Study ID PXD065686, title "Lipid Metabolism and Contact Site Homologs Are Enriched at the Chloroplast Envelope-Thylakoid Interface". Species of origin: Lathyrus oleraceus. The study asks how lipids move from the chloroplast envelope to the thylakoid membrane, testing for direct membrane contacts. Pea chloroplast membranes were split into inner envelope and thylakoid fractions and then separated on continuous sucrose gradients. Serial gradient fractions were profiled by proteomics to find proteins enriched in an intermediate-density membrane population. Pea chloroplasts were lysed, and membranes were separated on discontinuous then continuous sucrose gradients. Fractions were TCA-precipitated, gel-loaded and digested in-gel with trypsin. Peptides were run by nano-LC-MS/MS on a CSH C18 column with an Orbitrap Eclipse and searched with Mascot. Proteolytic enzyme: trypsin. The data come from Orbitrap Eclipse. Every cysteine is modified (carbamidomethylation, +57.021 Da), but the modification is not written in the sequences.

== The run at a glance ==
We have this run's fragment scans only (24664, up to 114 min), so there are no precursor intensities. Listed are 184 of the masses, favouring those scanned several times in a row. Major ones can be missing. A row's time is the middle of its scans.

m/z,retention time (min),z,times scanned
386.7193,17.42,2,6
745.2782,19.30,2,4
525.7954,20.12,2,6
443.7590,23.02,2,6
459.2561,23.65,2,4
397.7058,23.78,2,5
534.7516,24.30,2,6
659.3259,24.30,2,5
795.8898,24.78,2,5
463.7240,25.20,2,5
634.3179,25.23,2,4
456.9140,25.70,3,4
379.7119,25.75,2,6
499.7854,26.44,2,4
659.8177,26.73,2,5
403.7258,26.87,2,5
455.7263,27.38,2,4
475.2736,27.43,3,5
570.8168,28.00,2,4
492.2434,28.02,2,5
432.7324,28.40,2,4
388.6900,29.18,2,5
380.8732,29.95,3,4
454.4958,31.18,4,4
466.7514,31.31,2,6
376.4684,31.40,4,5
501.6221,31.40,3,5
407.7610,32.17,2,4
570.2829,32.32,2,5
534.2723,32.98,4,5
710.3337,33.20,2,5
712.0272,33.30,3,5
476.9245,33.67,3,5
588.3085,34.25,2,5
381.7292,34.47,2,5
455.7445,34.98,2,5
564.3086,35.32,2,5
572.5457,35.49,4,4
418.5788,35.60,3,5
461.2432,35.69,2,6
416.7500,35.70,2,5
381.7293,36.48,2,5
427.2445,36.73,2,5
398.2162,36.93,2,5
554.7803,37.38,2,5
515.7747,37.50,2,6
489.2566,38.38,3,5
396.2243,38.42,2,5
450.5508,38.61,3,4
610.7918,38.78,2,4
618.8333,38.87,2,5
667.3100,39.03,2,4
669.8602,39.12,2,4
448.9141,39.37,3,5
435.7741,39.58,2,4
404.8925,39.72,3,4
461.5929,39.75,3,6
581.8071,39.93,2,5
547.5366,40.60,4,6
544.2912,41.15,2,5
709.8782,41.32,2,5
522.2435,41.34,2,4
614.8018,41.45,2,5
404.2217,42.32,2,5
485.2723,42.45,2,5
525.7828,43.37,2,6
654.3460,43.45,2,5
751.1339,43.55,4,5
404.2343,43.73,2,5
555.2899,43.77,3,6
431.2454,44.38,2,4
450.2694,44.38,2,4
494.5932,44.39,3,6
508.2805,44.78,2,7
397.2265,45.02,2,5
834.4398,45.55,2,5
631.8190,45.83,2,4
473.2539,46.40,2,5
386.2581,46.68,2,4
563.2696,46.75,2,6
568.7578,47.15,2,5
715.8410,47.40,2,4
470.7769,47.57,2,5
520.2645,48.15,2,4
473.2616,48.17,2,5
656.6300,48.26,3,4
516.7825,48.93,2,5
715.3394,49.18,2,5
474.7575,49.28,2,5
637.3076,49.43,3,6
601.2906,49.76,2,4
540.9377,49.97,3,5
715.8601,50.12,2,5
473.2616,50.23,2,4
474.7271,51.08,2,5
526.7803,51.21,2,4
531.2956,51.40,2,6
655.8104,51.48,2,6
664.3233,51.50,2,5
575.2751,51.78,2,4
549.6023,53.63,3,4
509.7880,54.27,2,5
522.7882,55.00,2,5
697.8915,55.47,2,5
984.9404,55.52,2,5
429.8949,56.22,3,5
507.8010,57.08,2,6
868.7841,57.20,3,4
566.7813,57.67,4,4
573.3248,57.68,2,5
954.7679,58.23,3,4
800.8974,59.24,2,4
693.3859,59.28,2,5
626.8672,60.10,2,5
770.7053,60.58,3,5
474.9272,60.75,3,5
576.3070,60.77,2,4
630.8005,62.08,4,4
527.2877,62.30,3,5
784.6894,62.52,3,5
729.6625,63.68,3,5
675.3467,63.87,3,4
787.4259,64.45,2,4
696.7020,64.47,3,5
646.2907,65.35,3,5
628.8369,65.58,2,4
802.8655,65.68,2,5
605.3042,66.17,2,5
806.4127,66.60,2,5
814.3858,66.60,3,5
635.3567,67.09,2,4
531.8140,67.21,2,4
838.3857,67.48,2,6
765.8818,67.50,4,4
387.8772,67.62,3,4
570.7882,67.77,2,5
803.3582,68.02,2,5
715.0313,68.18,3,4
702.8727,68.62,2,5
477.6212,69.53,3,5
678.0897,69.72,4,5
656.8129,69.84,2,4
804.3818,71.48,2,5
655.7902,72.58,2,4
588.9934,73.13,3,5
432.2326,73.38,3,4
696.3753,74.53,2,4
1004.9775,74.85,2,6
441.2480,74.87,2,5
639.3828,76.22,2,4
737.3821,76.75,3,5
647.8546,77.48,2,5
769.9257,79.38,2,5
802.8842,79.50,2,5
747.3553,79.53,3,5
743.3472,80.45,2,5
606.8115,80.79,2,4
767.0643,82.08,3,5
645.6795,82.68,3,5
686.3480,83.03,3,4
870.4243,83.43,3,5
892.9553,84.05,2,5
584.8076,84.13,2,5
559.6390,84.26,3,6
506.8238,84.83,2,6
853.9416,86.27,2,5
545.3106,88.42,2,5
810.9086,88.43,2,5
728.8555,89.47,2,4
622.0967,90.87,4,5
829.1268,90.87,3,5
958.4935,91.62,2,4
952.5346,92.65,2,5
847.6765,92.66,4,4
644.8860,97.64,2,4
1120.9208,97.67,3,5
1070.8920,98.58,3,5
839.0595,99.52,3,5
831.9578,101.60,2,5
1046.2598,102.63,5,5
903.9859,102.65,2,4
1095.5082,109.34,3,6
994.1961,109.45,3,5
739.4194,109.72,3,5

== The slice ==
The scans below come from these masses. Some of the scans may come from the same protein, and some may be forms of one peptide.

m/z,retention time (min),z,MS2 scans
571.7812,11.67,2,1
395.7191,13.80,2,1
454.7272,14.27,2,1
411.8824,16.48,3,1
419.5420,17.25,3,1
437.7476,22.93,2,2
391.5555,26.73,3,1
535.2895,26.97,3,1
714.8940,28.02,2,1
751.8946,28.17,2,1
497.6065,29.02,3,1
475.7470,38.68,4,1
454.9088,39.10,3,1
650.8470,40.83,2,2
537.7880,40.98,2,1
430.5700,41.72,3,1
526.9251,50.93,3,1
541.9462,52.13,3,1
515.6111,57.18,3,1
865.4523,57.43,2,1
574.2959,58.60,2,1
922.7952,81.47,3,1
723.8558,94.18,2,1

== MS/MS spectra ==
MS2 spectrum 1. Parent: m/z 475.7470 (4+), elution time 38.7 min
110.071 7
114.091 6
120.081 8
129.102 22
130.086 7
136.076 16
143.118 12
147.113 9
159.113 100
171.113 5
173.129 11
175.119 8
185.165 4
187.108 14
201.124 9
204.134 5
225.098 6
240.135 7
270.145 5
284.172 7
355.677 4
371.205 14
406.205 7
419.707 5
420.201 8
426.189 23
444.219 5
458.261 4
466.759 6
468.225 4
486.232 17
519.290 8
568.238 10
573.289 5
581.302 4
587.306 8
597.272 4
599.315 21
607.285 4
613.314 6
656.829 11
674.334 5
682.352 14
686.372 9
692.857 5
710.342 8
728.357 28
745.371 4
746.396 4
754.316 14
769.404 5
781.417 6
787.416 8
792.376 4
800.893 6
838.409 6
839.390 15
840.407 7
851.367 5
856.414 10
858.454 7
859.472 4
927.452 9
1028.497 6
Call: SVLSEKEVTAQELDSHK
Conf.: 99%
Peak annotations: 110.071 is imm H, 129.102 is y1-H2O, 130.086 is y1-NH3, 147.113 is y1, 159.113 is a2, 173.129 is internal LS-CO, 187.108 is b2, 201.124 is internal LS, 225.098 is internal SH, 284.172 is y2, 355.677 is y6-H2O^2+, 371.205 is y3, 419.707 is y7-H2O^2+, 420.201 is y7-NH3^2+, 458.261 is internal LSEK, 468.225 is y4-H2O, 486.232 is y4, 581.302 is y5-H2O, 599.315 is y5, 692.857 is y12^2+, 710.342 is y6-H2O, 728.357 is y6, 792.376 is y14-NH3^2+, 800.893 is y14^2+, 838.409 is y7-H2O, 839.390 is y7-NH3, 856.414 is y7, 927.452 is y8, 1028.497 is y9

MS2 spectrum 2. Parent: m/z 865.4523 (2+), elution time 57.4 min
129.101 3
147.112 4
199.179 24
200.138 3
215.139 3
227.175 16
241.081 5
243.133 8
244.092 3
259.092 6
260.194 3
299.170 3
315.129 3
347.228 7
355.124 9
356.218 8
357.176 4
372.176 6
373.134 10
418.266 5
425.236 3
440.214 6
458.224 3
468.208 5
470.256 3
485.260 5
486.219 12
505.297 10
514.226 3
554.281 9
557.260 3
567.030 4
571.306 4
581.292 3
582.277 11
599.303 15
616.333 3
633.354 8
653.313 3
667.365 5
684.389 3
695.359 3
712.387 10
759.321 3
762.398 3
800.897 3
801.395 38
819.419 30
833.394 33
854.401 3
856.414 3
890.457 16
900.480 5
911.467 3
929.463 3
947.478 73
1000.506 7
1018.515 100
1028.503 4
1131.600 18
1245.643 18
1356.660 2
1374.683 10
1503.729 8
Call: ILEENIAGAGEQSASLK
Conf.: 99%
Peak annotations: 129.101 is y1-H2O, 147.112 is y1, 199.179 is a2, 215.139 is internal LE-CO, 227.175 is b2, 241.081 is internal EE-H2O, 243.133 is internal LE, 244.092 is internal EN, 259.092 is internal EE, 260.194 is y2, 299.170 is internal NIA, 315.129 is internal GEQ, 347.228 is y3, 355.124 is internal EEN-H2O, 356.218 is b3, 357.176 is internal ENI, 372.176 is internal LEE, 373.134 is internal EEN, 418.266 is y4, 485.260 is b4, 486.219 is internal LEEN, 505.297 is y5, 571.306 is a5, 581.292 is b5-H2O, 582.277 is b5-NH3, 599.303 is b5, 616.333 is y6-NH3, 633.354 is y6, 684.389 is a6, 695.359 is b6-NH3, 712.387 is b6, 762.398 is y7, 819.419 is y8, 890.457 is y9, 929.463 is y10-H2O, 947.478 is y10, 1000.506 is y11-H2O, 1018.515 is y11, 1131.600 is y12, 1245.643 is y13, 1374.683 is y14, 1503.729 is y15

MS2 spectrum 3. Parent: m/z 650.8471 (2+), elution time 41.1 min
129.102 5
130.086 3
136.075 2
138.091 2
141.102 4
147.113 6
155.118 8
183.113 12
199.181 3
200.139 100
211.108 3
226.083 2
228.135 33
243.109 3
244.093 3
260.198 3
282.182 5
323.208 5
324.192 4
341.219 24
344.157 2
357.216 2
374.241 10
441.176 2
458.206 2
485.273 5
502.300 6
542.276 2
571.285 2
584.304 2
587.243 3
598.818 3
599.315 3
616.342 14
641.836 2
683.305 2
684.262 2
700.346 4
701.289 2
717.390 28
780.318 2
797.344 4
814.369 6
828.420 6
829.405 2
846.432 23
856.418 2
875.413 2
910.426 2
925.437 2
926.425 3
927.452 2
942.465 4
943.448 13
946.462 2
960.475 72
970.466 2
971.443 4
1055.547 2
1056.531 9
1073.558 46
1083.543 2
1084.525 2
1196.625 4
Call: NLLNETNQNLK
Conf.: 99%
Peak annotations: 129.102 is y1-H2O, 130.086 is y1-NH3, 147.113 is y1, 200.139 is a2, 211.108 is b2-NH3, 226.083 is internal NE-H2O, 228.135 is b2, 243.109 is internal NQ, 244.093 is internal NE, 260.198 is y2, 323.208 is b3-H2O, 324.192 is b3-NH3, 341.219 is b3, 344.157 is internal TNQ, 357.216 is y3-NH3, 374.241 is y3, 485.273 is y4-NH3, 502.300 is y4, 584.304 is b5, 599.315 is y5-NH3, 616.342 is y5, 641.836 is p-H2O^2+, 717.390 is y6, 828.420 is y7-H2O, 829.405 is y7-NH3, 846.432 is y7, 910.426 is b8-NH3, 927.452 is b8, 942.465 is y8-H2O, 943.448 is y8-NH3, 960.475 is y8, 1055.547 is y9-H2O, 1056.531 is y9-NH3, 1073.558 is y9

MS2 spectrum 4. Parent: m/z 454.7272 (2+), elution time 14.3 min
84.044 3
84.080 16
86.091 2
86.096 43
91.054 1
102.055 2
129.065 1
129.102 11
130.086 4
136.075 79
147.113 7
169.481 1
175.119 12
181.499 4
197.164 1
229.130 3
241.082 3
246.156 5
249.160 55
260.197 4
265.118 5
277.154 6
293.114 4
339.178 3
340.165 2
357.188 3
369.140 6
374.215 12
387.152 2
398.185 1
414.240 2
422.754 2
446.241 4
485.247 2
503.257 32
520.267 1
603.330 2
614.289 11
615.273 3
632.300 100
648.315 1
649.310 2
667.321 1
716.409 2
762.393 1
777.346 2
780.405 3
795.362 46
Call: LYEEQAR
Conf.: 99%
Peak annotations: 84.044 is imm E-H2O, 86.096 is imm L/I, 102.055 is imm E, 136.075 is imm Y, 175.119 is y1, 229.130 is y2-NH3, 246.156 is y2, 249.160 is a2, 265.118 is internal YE-CO, 277.154 is b2, 293.114 is internal YE, 357.188 is y3-NH3, 369.140 is internal EEQ-H2O, 374.215 is y3, 387.152 is internal EEQ, 398.185 is y6^2+, 485.247 is y4-H2O, 503.257 is y4, 614.289 is y5-H2O, 615.273 is y5-NH3, 632.300 is y5, 777.346 is y6-H2O, 795.362 is y6

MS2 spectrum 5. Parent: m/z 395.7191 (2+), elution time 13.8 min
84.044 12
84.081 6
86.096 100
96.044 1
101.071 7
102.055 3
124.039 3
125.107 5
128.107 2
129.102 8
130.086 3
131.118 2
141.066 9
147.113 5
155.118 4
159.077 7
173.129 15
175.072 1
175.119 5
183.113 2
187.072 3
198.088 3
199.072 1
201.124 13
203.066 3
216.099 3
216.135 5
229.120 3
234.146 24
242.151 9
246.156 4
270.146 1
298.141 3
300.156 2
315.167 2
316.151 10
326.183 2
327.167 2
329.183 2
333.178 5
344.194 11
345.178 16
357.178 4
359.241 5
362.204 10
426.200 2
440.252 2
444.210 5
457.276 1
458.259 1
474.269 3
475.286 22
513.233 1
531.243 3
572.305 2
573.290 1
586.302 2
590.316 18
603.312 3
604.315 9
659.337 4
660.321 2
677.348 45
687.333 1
Call: LSDLQSK
Conf.: 99%
Peak annotations: 84.044 is imm Q-NH3, 84.081 is imm K-NH3, 86.096 is imm L/I, 101.071 is imm Q, 129.102 is y1-H2O, 130.086 is y1-NH3, 147.113 is y1, 173.129 is a2, 175.072 is internal SD-CO, 183.113 is b2-H2O, 198.088 is internal QS-H2O, 201.124 is b2, 203.066 is internal SD, 216.099 is internal QS, 216.135 is y2-H2O, 229.120 is internal DL, 234.146 is y2, 242.151 is internal LQ, 298.141 is b3-H2O, 316.151 is b3, 329.183 is internal LQS, 344.194 is y3-H2O, 345.178 is y3-NH3, 357.178 is internal DLQ, 362.204 is y3, 444.210 is internal SDLQ, 457.276 is y4-H2O, 458.259 is y4-NH3, 475.286 is y4, 572.305 is y5-H2O, 573.290 is y5-NH3, 590.316 is y5, 659.337 is y6-H2O, 660.321 is y6-NH3, 677.348 is y6

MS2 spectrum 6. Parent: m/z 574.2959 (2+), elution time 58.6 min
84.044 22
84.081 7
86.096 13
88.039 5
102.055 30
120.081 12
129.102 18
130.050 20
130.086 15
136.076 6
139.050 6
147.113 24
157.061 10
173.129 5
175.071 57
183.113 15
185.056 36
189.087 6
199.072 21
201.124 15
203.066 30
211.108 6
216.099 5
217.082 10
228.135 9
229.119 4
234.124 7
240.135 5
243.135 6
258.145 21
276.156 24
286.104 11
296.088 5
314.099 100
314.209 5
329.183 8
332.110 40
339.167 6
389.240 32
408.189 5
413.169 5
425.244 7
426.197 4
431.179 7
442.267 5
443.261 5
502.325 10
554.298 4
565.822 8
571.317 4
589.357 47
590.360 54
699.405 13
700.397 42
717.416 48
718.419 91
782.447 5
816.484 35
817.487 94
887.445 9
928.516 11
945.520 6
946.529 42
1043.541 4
Call: DSEVQSLLEK
Conf.: 99%
Peak annotations: 84.044 is imm E-H2O, 84.081 is imm K-NH3, 86.096 is imm L/I, 88.039 is a1, 102.055 is imm E, 129.102 is y1-H2O, 130.086 is y1-NH3, 147.113 is y1, 173.129 is internal SL-CO, 175.071 is a2, 183.113 is internal SL-H2O, 185.056 is b2-H2O, 189.087 is internal SE-CO, 199.072 is internal SE-H2O, 201.124 is internal SL, 203.066 is b2, 211.108 is internal EV-H2O, 216.099 is internal QS, 217.082 is internal SE, 228.135 is internal VQ, 229.119 is internal EV, 243.135 is internal LE, 258.145 is y2-H2O, 276.156 is y2, 314.099 is b3-H2O, 314.209 is internal SLL, 329.183 is internal QSL, 332.110 is b3, 389.240 is y3, 413.169 is b4-H2O, 431.179 is b4, 442.267 is internal QSLL, 502.325 is y4, 589.357 is y5, 699.405 is y6-H2O, 717.416 is y6, 816.484 is y7, 945.520 is y8

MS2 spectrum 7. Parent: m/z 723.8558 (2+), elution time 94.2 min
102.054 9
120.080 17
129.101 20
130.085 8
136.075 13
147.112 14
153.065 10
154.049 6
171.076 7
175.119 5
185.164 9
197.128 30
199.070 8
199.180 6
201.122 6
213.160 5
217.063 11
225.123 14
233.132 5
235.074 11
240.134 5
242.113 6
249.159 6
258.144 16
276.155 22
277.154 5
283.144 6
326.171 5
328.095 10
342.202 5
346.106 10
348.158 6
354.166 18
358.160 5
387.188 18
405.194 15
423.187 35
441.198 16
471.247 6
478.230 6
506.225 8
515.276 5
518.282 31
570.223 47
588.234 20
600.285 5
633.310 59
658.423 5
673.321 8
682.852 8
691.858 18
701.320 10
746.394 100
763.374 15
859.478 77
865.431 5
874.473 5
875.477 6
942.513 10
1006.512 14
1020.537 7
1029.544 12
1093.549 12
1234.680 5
Call: (-17.03)-QLESM(+15.99)ILDLEEK
Conf.: 99%
Peak annotations: 102.054 is imm E, 129.101 is y1-H2O, 130.085 is y1-NH3, 147.112 is y1, 197.128 is a2, 217.063 is internal SM(+15.99)-H2O, 225.123 is b2, 235.074 is internal SM(+15.99), 258.144 is y2-H2O, 276.155 is y2, 326.171 is a3, 342.202 is internal ILD, 348.158 is internal SM(+15.99)I, 354.166 is b3, 358.160 is internal DLE, 387.188 is y3-H2O, 405.194 is y3, 423.187 is b4-H2O, 441.198 is b4, 471.247 is internal LDLE, 518.282 is y4, 570.223 is b5-H2O, 588.234 is b5, 633.310 is y5, 673.321 is a6, 691.858 is p-CH4SO^2+, 701.320 is b6, 746.394 is y6, 859.478 is y7, 865.431 is b8-CH4SO, 942.513 is y8-CH4SO, 1006.512 is y8, 1029.544 is y9-CH4SO, 1093.549 is y9

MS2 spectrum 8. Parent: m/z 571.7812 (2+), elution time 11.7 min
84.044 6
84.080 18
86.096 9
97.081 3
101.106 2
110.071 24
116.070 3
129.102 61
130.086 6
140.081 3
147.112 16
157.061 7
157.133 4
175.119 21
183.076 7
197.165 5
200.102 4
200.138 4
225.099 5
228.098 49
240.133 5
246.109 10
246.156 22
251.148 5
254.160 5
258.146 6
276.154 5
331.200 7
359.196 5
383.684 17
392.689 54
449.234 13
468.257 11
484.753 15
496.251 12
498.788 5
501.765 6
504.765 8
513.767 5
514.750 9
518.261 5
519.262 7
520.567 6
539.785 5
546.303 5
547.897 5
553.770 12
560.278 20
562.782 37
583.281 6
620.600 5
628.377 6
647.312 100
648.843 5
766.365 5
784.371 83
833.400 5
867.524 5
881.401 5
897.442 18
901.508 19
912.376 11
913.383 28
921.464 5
Call: SSAIHSANEAR
Conf.: 99%
Peak annotations: 84.044 is imm E-H2O, 86.096 is imm L/I, 110.071 is imm H, 157.061 is b2-H2O, 175.119 is y1, 225.099 is internal HS, 228.098 is b3-H2O, 246.109 is b3, 246.156 is y2, 331.200 is a4, 359.196 is b4, 383.684 is y7-H2O^2+, 392.689 is y7^2+, 449.234 is y8^2+, 468.257 is a5, 484.753 is y9^2+, 496.251 is b5, 519.262 is y10-H2O^2+, 560.278 is y5, 562.782 is p-H2O^2+, 583.281 is b6, 647.312 is y6, 766.365 is y7-H2O, 784.371 is y7, 897.442 is y8

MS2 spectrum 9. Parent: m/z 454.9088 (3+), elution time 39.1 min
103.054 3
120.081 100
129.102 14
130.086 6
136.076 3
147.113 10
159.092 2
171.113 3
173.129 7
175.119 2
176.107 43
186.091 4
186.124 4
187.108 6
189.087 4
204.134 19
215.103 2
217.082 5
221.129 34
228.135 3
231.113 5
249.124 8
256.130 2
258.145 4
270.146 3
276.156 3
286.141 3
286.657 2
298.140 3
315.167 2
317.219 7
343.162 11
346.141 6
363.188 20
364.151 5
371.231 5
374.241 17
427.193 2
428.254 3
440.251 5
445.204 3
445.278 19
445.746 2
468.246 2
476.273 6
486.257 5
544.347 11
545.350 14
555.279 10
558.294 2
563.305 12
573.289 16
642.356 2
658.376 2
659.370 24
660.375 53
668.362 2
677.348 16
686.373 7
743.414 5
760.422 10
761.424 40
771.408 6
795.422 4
Call: KLEDSLNSLSEK
Conf.: 99%
Peak annotations: 129.102 is y1-H2O, 130.086 is y1-NH3, 147.113 is y1, 258.145 is y2-H2O, 276.156 is y2, 363.188 is y3, 371.231 is b3, 468.246 is b4-H2O, 476.273 is y4, 486.257 is b4, 555.279 is b5-H2O, 563.305 is y5, 573.289 is b5, 658.376 is a6, 668.362 is b6-H2O, 677.348 is y6, 686.373 is b6
Another precursor seems to contribute: FTDVAGLGK (2+), giving 204.134 is y2, 249.124 is b2, 317.219 is y3, 364.151 is b3, 374.241 is y4, 445.278 is y5, 544.347 is y6, 659.370 is y7, 760.422 is y8

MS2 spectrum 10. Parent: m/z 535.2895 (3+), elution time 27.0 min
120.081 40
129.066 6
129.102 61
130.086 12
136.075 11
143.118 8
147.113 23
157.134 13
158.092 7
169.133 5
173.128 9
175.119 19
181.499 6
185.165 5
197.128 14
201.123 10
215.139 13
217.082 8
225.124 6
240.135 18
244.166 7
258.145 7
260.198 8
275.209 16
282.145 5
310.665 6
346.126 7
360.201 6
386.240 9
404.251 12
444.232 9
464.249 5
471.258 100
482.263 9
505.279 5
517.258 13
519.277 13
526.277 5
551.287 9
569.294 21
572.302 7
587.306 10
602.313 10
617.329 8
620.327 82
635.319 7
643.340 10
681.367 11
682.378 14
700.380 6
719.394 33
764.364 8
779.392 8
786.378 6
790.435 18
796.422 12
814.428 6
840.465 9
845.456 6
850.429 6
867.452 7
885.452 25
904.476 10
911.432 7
Call: ELKESLNAVTDEKK
Conf.: 99%
Peak annotations: 129.102 is y1-H2O, 130.086 is y1-NH3, 147.113 is y1, 173.128 is internal SL-CO, 201.123 is internal SL, 215.139 is a2, 217.082 is internal ES, 225.124 is b2-H2O, 240.135 is internal KE-H2O, 258.145 is internal KE, 275.209 is y2, 310.665 is y5^2+, 346.126 is internal TDE, 360.201 is y6^2+, 386.240 is y3-H2O, 404.251 is y3, 444.232 is y8-NH3^2+, 482.263 is b4-H2O, 519.277 is y4, 569.294 is b5-H2O, 587.306 is b5, 602.313 is y5-H2O, 617.329 is y11^2+, 620.327 is y5, 681.367 is y12^2+, 682.378 is b6-H2O, 700.380 is b6, 719.394 is y6, 790.435 is y7, 796.422 is b7-H2O, 814.428 is b7, 867.452 is b8-H2O, 904.476 is y8

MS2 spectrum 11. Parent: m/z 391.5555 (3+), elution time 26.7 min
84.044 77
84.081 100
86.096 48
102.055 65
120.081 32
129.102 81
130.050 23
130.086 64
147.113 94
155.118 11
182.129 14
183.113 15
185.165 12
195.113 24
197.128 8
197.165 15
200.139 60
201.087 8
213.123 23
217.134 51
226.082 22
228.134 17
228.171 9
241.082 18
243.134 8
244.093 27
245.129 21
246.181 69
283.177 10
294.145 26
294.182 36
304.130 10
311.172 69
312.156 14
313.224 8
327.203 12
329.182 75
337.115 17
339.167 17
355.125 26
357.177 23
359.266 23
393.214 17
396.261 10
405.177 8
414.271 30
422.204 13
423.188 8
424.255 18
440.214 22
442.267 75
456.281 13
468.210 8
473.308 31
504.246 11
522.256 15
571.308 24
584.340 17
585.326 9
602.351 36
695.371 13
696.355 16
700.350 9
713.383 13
Call: KAELEENLVK
Conf.: 99%
Peak annotations: 84.044 is imm E-H2O, 84.081 is imm K-NH3, 86.096 is imm L/I, 102.055 is imm E, 129.102 is y1-H2O, 130.086 is y1-NH3, 147.113 is y1, 182.129 is b2-H2O, 183.113 is b2-NH3, 200.139 is b2, 201.087 is internal AE, 213.123 is b4-NH3^2+, 226.082 is internal EN-H2O, 228.134 is internal NL, 228.171 is y2-H2O, 243.134 is internal EL, 244.093 is internal EN, 246.181 is y2, 311.172 is b3-H2O, 312.156 is b3-NH3, 327.203 is internal NLV, 329.182 is b3, 339.167 is internal ENL-H2O, 357.177 is internal ENL, 359.266 is y3, 414.271 is a4, 424.255 is b4-H2O, 442.267 is b4, 456.281 is y4-NH3, 473.308 is y4, 571.308 is b5, 584.340 is y5-H2O, 585.326 is y5-NH3, 602.351 is y5, 700.350 is b6, 713.383 is y6-H2O

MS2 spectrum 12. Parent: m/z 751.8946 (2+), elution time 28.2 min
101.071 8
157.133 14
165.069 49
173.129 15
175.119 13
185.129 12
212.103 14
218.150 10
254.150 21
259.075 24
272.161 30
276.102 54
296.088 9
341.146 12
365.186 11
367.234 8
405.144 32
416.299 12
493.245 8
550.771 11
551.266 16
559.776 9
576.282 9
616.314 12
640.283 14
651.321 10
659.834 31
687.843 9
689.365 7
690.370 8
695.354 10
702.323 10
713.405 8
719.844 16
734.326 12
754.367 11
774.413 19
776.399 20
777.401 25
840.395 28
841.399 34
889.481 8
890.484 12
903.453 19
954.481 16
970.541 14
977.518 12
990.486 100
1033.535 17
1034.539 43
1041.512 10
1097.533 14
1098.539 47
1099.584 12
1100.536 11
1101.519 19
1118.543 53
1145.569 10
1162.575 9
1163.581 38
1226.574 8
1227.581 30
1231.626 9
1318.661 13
Call: LASLQSENEDLKR
Conf.: 99%
Peak annotations: 101.071 is imm Q, 157.133 is a2, 175.119 is y1, 185.129 is b2, 254.150 is b3-H2O, 272.161 is b3, 367.234 is b4-H2O, 416.299 is y3, 550.771 is y9-H2O^2+, 551.266 is y9-NH3^2+, 559.776 is y9^2+, 616.314 is y10^2+, 651.321 is y11-NH3^2+, 659.834 is y11^2+, 695.354 is y12^2+, 774.413 is y6, 903.453 is y7, 990.486 is y8, 1100.536 is y9-H2O, 1101.519 is y9-NH3, 1118.543 is y9, 1231.626 is y10, 1318.661 is y11

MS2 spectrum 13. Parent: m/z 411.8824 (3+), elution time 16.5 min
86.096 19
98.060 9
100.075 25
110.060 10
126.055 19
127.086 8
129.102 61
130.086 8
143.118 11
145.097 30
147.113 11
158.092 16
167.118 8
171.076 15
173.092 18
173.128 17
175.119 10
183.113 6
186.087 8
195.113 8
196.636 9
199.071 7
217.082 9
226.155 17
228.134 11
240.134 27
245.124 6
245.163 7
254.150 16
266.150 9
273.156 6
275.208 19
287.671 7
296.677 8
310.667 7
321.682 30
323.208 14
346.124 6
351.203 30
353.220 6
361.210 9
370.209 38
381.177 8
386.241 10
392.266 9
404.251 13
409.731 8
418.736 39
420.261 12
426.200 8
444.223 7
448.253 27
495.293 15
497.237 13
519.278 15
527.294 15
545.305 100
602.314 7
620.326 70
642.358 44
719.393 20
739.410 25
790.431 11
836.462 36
Compared with scan 10, this peptide measures about 370.22 Da lighter. Shared peaks include that scan's y1, y2, y3, y4, y5, y5^2+, y6 and y7. Shifted by that mass: scan 10's b5 to 217.082 (b2 here).
Call: ESLNAVTDEKK
Conf.: 99%
Peak annotations: 86.096 is imm L/I, 129.102 is y1-H2O, 130.086 is y1-NH3, 147.113 is y1, 199.071 is b2-H2O, 217.082 is b2, 275.208 is y2, 310.667 is y5^2+, 346.124 is internal TDE, 386.241 is y3-H2O, 404.251 is y3, 426.200 is b4-H2O, 444.223 is y8-NH3^2+, 497.237 is b5-H2O, 519.278 is y4, 602.314 is y5-H2O, 620.326 is y5, 719.393 is y6, 790.431 is y7

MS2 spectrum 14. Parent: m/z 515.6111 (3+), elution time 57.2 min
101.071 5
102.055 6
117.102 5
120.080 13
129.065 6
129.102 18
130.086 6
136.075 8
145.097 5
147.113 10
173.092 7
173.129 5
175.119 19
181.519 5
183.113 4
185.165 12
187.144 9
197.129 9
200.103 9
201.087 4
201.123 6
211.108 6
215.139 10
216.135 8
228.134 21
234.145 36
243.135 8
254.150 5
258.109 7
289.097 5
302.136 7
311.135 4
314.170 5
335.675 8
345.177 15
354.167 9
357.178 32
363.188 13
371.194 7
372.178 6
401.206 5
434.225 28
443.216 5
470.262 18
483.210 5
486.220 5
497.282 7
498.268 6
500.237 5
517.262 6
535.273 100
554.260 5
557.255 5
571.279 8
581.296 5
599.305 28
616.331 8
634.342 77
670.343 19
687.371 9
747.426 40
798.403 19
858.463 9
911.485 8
Call: VQEIEAQLVTAESK
Conf.: 99%
Peak annotations: 101.071 is imm Q, 102.055 is imm E, 129.102 is y1-H2O, 130.086 is y1-NH3, 147.113 is y1, 173.092 is y3-H2O^2+, 173.129 is internal VT-CO, 183.113 is internal VT-H2O, 200.103 is internal AQ, 201.087 is internal EA, 201.123 is internal VT, 211.108 is b2-NH3, 215.139 is internal EI-CO, 216.135 is y2-H2O, 228.134 is b2, 234.145 is y2, 243.135 is internal EI, 258.109 is internal QE, 302.136 is internal TAE, 314.170 is internal IEA, 345.177 is y3-H2O, 354.167 is internal EIE-H2O, 357.178 is b3, 363.188 is y3, 371.194 is internal QEI, 372.178 is internal EIE, 401.206 is internal VTAE, 434.225 is y4, 443.216 is internal EIEA, 470.262 is b4, 500.237 is internal QEIE, 517.262 is y5-H2O, 535.273 is y5, 581.296 is b5-H2O, 599.305 is b5, 616.331 is y6-H2O, 634.342 is y6, 670.343 is b6, 747.426 is y7, 798.403 is b7, 858.463 is y8-NH3, 911.485 is b8

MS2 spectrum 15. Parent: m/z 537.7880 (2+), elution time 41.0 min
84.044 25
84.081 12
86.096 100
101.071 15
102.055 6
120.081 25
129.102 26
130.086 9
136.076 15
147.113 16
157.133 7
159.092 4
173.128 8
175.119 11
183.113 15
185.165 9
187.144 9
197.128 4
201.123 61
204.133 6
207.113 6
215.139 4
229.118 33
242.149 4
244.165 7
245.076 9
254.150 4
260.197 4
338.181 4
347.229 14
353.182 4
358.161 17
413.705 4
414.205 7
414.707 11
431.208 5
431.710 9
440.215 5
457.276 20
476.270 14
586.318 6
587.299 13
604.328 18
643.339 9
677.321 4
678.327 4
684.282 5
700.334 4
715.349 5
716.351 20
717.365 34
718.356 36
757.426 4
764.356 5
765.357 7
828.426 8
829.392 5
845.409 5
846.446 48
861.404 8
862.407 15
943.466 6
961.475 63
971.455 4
Call: IDELQESLK
Conf.: 99%
Peak annotations: 84.044 is imm E-H2O, 84.081 is imm K-NH3, 86.096 is imm L/I, 101.071 is imm Q, 102.055 is imm E, 129.102 is y1-H2O, 130.086 is y1-NH3, 147.113 is y1, 201.123 is a2, 229.118 is b2, 242.149 is internal LQ, 245.076 is internal DE, 260.197 is y2, 347.229 is y3, 358.161 is b3, 476.270 is y4, 586.318 is y5-H2O, 587.299 is y5-NH3, 604.328 is y5, 846.446 is y7, 943.466 is y8-H2O, 961.475 is y8

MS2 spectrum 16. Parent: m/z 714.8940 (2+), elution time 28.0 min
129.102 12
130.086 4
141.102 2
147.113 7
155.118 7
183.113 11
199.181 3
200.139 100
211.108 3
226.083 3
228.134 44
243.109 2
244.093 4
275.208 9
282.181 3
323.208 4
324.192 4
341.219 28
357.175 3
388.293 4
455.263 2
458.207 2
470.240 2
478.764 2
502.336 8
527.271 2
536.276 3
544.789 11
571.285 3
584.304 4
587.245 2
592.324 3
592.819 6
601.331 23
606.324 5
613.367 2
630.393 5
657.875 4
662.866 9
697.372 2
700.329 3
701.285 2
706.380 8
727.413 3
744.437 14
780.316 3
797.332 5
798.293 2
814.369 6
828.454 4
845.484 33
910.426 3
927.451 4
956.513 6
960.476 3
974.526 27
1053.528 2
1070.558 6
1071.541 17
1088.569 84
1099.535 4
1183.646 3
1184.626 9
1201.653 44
Against scan 3, the neutral mass is about 128.09 Da heavier. The peaks in common include that scan's b2, b3, b5, b8 and y1. Shifted by that mass: scan 3's y2 to 388.293 (y3 here), y3 to 502.336 (y4 here), y4 to 630.393 (y5 here), y5 to 744.437 (y6 here), y6 to 845.484 (y7 here).
Call: NLLNETNQNLKK
Conf.: 99%
Peak annotations: 129.102 is y1-H2O, 130.086 is y1-NH3, 147.113 is y1, 200.139 is a2, 211.108 is b2-NH3, 226.083 is internal NE-H2O, 228.134 is b2, 243.109 is internal NQ, 244.093 is internal NE, 275.208 is y2, 323.208 is b3-H2O, 324.192 is b3-NH3, 341.219 is b3, 357.175 is internal LNE, 388.293 is y3, 455.263 is b4, 478.764 is y8-H2O^2+, 502.336 is y4, 536.276 is y9-NH3^2+, 544.789 is y9^2+, 584.304 is b5, 592.324 is y10-H2O^2+, 592.819 is y10-NH3^2+, 601.331 is y10^2+, 613.367 is y5-NH3, 630.393 is y5, 657.875 is y11^2+, 706.380 is p-NH3^2+, 727.413 is y6-NH3, 744.437 is y6, 828.454 is y7-NH3, 845.484 is y7, 910.426 is b8-NH3, 927.451 is b8, 956.513 is y8-H2O, 974.526 is y8, 1070.558 is y9-H2O, 1071.541 is y9-NH3, 1088.569 is y9, 1183.646 is y10-H2O, 1184.626 is y10-NH3, 1201.653 is y10

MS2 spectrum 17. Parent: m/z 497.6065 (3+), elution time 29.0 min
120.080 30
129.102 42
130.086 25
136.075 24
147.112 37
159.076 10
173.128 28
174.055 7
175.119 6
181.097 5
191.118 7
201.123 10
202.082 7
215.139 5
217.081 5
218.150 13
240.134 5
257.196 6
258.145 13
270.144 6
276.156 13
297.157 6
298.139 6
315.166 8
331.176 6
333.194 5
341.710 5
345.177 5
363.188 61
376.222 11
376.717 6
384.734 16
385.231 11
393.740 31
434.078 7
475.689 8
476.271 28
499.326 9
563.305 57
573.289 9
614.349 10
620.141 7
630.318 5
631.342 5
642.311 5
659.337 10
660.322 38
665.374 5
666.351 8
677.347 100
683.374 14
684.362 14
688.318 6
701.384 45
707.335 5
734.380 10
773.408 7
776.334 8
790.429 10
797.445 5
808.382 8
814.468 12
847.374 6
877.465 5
Against scan 9, the neutral mass is about 128.09 Da heavier. The peaks in common include scan 9's y1, y2, y3, y4, y5 and y6. Shifted by that mass: scan 9's b3 to 499.326 (b4 here), b4 to 614.349 (b5 here), b5 to 701.384 (b6 here), b6 to 814.468 (b7 here).
Call: KKLEDSLNSLSEK
Conf.: 99%
Peak annotations: 129.102 is b2^2+, 130.086 is y1-NH3, 147.112 is y1, 173.128 is internal SL-CO, 201.123 is internal SL, 202.082 is internal NS, 217.081 is internal SE, 257.196 is b2, 258.145 is y2-H2O, 276.156 is y2, 297.157 is internal SLN-H2O, 315.166 is internal SLN, 345.177 is y3-H2O, 363.188 is y3, 476.271 is y4, 499.326 is b4, 563.305 is y5, 614.349 is b5, 659.337 is y6-H2O, 660.322 is y6-NH3, 677.347 is y6, 683.374 is b6-H2O, 684.362 is b6-NH3, 701.384 is b6, 773.408 is y7-NH3, 790.429 is y7, 797.445 is b7-NH3, 814.468 is b7, 877.465 is y8

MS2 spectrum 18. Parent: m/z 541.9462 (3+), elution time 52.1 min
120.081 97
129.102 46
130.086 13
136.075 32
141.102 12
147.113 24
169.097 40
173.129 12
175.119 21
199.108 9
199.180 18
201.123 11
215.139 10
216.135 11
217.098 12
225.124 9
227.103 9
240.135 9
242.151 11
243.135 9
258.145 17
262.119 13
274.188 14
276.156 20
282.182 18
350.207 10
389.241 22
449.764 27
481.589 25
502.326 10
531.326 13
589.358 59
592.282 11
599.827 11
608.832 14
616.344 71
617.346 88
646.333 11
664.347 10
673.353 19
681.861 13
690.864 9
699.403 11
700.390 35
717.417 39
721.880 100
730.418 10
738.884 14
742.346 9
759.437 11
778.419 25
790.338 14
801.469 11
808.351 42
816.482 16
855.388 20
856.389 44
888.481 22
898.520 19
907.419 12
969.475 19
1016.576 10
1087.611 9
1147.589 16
Relative to scan 6, this peptide measures about 476.24 Da heavier. Shared peaks include that scan's y1, y2, y3, y4, y5, y6 and y7. Moved by the same mass: that scan's b3 to 808.351 (b7 here), b4 to 907.419 (b8 here).
Call: FNSKDSEVQSLLEK
Conf.: 99%
Peak annotations: 120.081 is imm F, 129.102 is y1-H2O, 130.086 is y1-NH3, 147.113 is y1, 258.145 is y2-H2O, 262.119 is b2, 276.156 is y2, 350.207 is y6-H2O^2+, 389.241 is y3, 502.326 is y4, 589.358 is y5, 673.353 is y12-NH3^2+, 681.861 is y12^2+, 699.403 is y6-H2O, 700.390 is y6-NH3, 717.417 is y6, 738.884 is y13^2+, 790.338 is b7-H2O, 808.351 is b7, 816.482 is y7, 907.419 is b8, 1147.589 is y10

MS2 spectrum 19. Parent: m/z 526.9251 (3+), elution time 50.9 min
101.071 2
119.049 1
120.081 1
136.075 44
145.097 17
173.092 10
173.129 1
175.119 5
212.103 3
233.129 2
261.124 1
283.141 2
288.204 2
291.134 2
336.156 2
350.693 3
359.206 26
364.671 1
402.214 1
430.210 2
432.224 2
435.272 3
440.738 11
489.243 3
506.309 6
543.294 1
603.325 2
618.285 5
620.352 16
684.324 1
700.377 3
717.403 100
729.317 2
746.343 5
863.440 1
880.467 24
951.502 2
Call: TSTLESTLQEANER
Conf.: 90%
Peak annotations: 101.071 is imm Q, 175.119 is y1, 364.671 is y6-H2O^2+, 489.243 is y4, 618.285 is y5, 729.317 is y6-NH3, 746.343 is y6
Another precursor seems to contribute: TAYPNAFIR (2+), giving 173.092 is b2, 288.204 is y2, 336.156 is b3, 435.272 is y3, 506.309 is y4, 620.352 is y5, 717.403 is y6, 880.467 is y7, 951.502 is y8

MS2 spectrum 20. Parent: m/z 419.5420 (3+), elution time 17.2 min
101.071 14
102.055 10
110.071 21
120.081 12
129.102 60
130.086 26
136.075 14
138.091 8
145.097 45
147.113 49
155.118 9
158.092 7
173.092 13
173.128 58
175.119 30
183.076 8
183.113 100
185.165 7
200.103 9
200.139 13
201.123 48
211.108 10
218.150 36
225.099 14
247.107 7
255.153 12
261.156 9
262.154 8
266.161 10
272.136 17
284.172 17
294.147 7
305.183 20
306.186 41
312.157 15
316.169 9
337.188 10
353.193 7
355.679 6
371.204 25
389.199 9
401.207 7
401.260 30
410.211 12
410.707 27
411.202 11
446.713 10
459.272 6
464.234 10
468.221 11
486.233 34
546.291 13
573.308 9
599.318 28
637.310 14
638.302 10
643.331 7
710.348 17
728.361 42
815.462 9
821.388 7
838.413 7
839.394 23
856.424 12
Relative to scan 1, this peptide measures about 643.35 Da lighter. Shared peaks include that scan's y1, y2, y3, y4, y5, y6 and y7.
Call: EVTAQELDSHK
Conf.: 99%
Peak annotations: 101.071 is imm Q, 102.055 is a1, 110.071 is imm H, 129.102 is y1-H2O, 130.086 is y1-NH3, 147.113 is y1, 201.123 is a2, 211.108 is b2-H2O, 266.161 is y2-H2O, 284.172 is y2, 312.157 is b3-H2O, 353.193 is y3-H2O, 355.679 is y6-H2O^2+, 371.204 is y3, 401.207 is b4, 464.234 is y8^2+, 468.221 is y4-H2O, 486.233 is y4, 599.318 is y5, 710.348 is y6-H2O, 728.361 is y6, 838.413 is y7-H2O, 839.394 is y7-NH3, 856.424 is y7

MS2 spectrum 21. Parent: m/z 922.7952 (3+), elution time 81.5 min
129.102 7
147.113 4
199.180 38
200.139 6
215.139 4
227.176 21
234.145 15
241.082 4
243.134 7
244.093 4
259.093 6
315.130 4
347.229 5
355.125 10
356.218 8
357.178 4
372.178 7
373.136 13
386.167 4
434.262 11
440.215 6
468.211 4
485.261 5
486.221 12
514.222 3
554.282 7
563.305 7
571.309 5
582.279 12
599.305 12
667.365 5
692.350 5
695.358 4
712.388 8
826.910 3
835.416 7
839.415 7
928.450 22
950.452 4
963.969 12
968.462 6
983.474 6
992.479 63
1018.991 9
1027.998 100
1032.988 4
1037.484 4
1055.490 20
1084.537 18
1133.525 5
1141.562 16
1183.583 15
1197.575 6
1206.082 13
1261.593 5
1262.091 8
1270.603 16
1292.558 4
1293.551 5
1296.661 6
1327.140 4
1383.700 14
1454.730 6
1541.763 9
Relative to scan 2, the neutral mass is about 1036.47 Da heavier. The peaks in common include scan 2's b2, b3, b4, b5, b6 and y1. Shifted by that mass: scan 2's y2 to 1296.661 (y11 here), y4 to 1454.730 (y13 here), y5 to 1541.763 (y14 here).
Call: ILEENIAGAGEQSASLKSEFEESLSK
Conf.: 99%
Peak annotations: 129.102 is y1-H2O, 147.113 is y1, 199.180 is a2, 215.139 is internal LE-CO, 227.176 is b2, 234.145 is y2, 241.082 is internal EE-H2O, 243.134 is internal LE, 244.093 is internal EN, 259.093 is internal EE, 315.130 is internal GEQ, 347.229 is y3, 355.125 is internal EEN-H2O, 356.218 is b3, 357.178 is internal ENI, 372.178 is internal LEE, 373.136 is internal EEN, 386.167 is internal AGEQ, 434.262 is y4, 485.261 is b4, 486.221 is internal LEEN, 563.305 is y5, 571.309 is a5, 582.279 is b5-NH3, 599.305 is b5, 692.350 is y6, 695.358 is b6-NH3, 712.388 is b6, 826.910 is y15-NH3^2+, 835.416 is y15^2+, 839.415 is y7, 928.450 is y17^2+, 950.452 is y8-H2O, 963.969 is y18^2+, 968.462 is y8, 983.474 is y19-H2O^2+, 992.479 is y19^2+, 1018.991 is y20-H2O^2+, 1027.998 is y20^2+, 1037.484 is y9-H2O, 1055.490 is y9, 1084.537 is y21^2+, 1141.562 is y22^2+, 1183.583 is y10, 1197.575 is y23-NH3^2+, 1206.082 is y23^2+, 1261.593 is y24-H2O^2+, 1262.091 is y24-NH3^2+, 1270.603 is y24^2+, 1296.661 is y11, 1327.140 is y25^2+, 1454.730 is y13, 1541.763 is y14

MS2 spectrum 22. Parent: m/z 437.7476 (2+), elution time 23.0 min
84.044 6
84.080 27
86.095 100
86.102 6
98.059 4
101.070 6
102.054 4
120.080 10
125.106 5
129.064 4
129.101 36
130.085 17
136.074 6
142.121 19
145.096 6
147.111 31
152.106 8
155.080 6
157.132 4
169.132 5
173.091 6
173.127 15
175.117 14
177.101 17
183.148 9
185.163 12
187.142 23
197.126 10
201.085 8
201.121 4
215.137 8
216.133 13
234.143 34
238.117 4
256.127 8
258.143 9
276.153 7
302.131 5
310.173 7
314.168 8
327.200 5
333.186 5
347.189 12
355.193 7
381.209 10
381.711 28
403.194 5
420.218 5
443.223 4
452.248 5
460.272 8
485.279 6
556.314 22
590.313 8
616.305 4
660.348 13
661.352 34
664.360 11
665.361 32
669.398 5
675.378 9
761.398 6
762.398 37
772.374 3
Call: LTAELAEK
Conf.: 99%
Peak annotations: 84.044 is imm E-H2O, 84.080 is imm K-NH3, 86.095 is imm L/I, 102.054 is imm E, 129.101 is y1-H2O, 130.085 is y1-NH3, 147.111 is y1, 187.142 is a2, 197.126 is b2-H2O, 215.137 is b2, 258.143 is y2-H2O, 276.153 is y2, 302.131 is internal TAE, 314.168 is internal AEL, 347.189 is y3, 460.272 is y4, 660.348 is y6, 761.398 is y7

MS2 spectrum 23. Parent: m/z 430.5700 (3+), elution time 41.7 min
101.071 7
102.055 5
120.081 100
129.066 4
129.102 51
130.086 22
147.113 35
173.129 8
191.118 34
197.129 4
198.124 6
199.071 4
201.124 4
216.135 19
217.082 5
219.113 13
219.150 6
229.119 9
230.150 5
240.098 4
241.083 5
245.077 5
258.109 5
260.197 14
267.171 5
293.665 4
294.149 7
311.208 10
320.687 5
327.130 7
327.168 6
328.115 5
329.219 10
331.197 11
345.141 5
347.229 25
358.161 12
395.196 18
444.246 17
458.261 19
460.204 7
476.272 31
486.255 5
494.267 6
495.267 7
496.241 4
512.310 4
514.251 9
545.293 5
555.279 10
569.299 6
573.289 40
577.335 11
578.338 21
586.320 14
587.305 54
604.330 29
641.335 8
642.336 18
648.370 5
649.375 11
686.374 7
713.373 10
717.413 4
Relative to scan 15, this peptide measures about 215.13 Da heavier. Shared peaks include that scan's y1, y2, y3, y4 and y5. Shifted by that mass: that scan's b2 to 444.246 (b4 here), b3 to 573.289 (b5 here).
Call: SKIDELQESLK
Conf.: 99%
Peak annotations: 101.071 is imm Q, 102.055 is imm E, 129.102 is y1-H2O, 130.086 is y1-NH3, 147.113 is y1, 173.129 is internal SL-CO, 198.124 is b2-H2O, 199.071 is internal ES-H2O, 201.124 is internal SL, 216.135 is b2, 217.082 is internal ES, 229.119 is internal ID, 240.098 is internal QE-H2O, 245.077 is internal DE, 258.109 is internal QE, 260.197 is y2, 293.665 is y5-H2O^2+, 311.208 is b3-H2O, 327.130 is internal QES-H2O, 329.219 is b3, 345.141 is internal QES, 347.229 is y3, 358.161 is internal IDE, 444.246 is b4, 458.261 is y4-H2O, 476.272 is y4, 486.255 is internal KIDE, 545.293 is a5, 555.279 is b5-H2O, 573.289 is b5, 586.320 is y5-H2O, 587.305 is y5-NH3, 604.330 is y5, 686.374 is b6, 717.413 is y6

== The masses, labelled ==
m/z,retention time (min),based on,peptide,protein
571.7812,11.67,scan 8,SSAIHSANEAR,Uncharacterized protein (A0A9D4VSV0)
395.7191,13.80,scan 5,LSDLQSK,Uncharacterized protein (A0A9D4VSV0)
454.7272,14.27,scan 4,LYEEQAR,Uncharacterized protein (A0A9D4VSV0)
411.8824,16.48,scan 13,ESLNAVTDEKK,Uncharacterized protein (A0A9D4VSV0)
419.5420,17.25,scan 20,EVTAQELDSHK,Uncharacterized protein (A0A9D4VSV0)
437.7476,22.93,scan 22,LTAELAEK,Uncharacterized protein (A0A9D4VSV0)
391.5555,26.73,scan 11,KAELEENLVK,Uncharacterized protein (A0A9D4VSV0)
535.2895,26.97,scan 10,ELKESLNAVTDEKK,Uncharacterized protein (A0A9D4VSV0)
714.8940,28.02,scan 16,NLLNETNQNLKK,Uncharacterized protein (A0A9D4VSV0)
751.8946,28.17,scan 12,LASLQSENEDLKR,Uncharacterized protein (A0A9D4VSV0)
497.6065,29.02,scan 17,KKLEDSLNSLSEK,Uncharacterized protein (A0A9D4VSV0)
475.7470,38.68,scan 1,SVLSEKEVTAQELDSHK,Uncharacterized protein (A0A9D4VSV0)
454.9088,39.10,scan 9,KLEDSLNSLSEK,Uncharacterized protein (A0A9D4VSV0)
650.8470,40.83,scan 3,NLLNETNQNLK,Uncharacterized protein (A0A9D4VSV0)
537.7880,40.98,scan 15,IDELQESLK,Uncharacterized protein (A0A9D4VSV0)
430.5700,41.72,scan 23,SKIDELQESLK,Uncharacterized protein (A0A9D4VSV0)
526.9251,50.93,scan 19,TSTLESTLQEANER,Uncharacterized protein (A0A9D4VSV0)
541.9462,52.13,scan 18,FNSKDSEVQSLLEK,Uncharacterized protein (A0A9D4VSV0)
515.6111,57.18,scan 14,VQEIEAQLVTAESK,Uncharacterized protein (A0A9D4VSV0)
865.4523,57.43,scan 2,ILEENIAGAGEQSASLK,Uncharacterized protein (A0A9D4VSV0)
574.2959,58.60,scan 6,DSEVQSLLEK,Uncharacterized protein (A0A9D4VSV0)
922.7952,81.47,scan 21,ILEENIAGAGEQSASLKSEFEESLSK,Uncharacterized protein (A0A9D4VSV0)
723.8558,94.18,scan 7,(-17.03)-QLESM(+15.99)ILDLEEK,Uncharacterized protein (A0A9D4VSV0)

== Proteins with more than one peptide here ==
- Scans 1, 2, 3, 4, 5, 6, 7, 8, 9, 10, 11, 12, 13, 14, 15, 16, 17, 18, 19, 20, 21, 22 and 23: 23 peptides of Uncharacterized protein (KIW84_074098, A0A9D4VSV0). These scans cover residues 681-694, 697-722, 811-824, 827-865, 893-920, 933-943, 981-987, 997-1006, 1049-1063, 1103-1126 and 1158-1171 of its 1360 residues.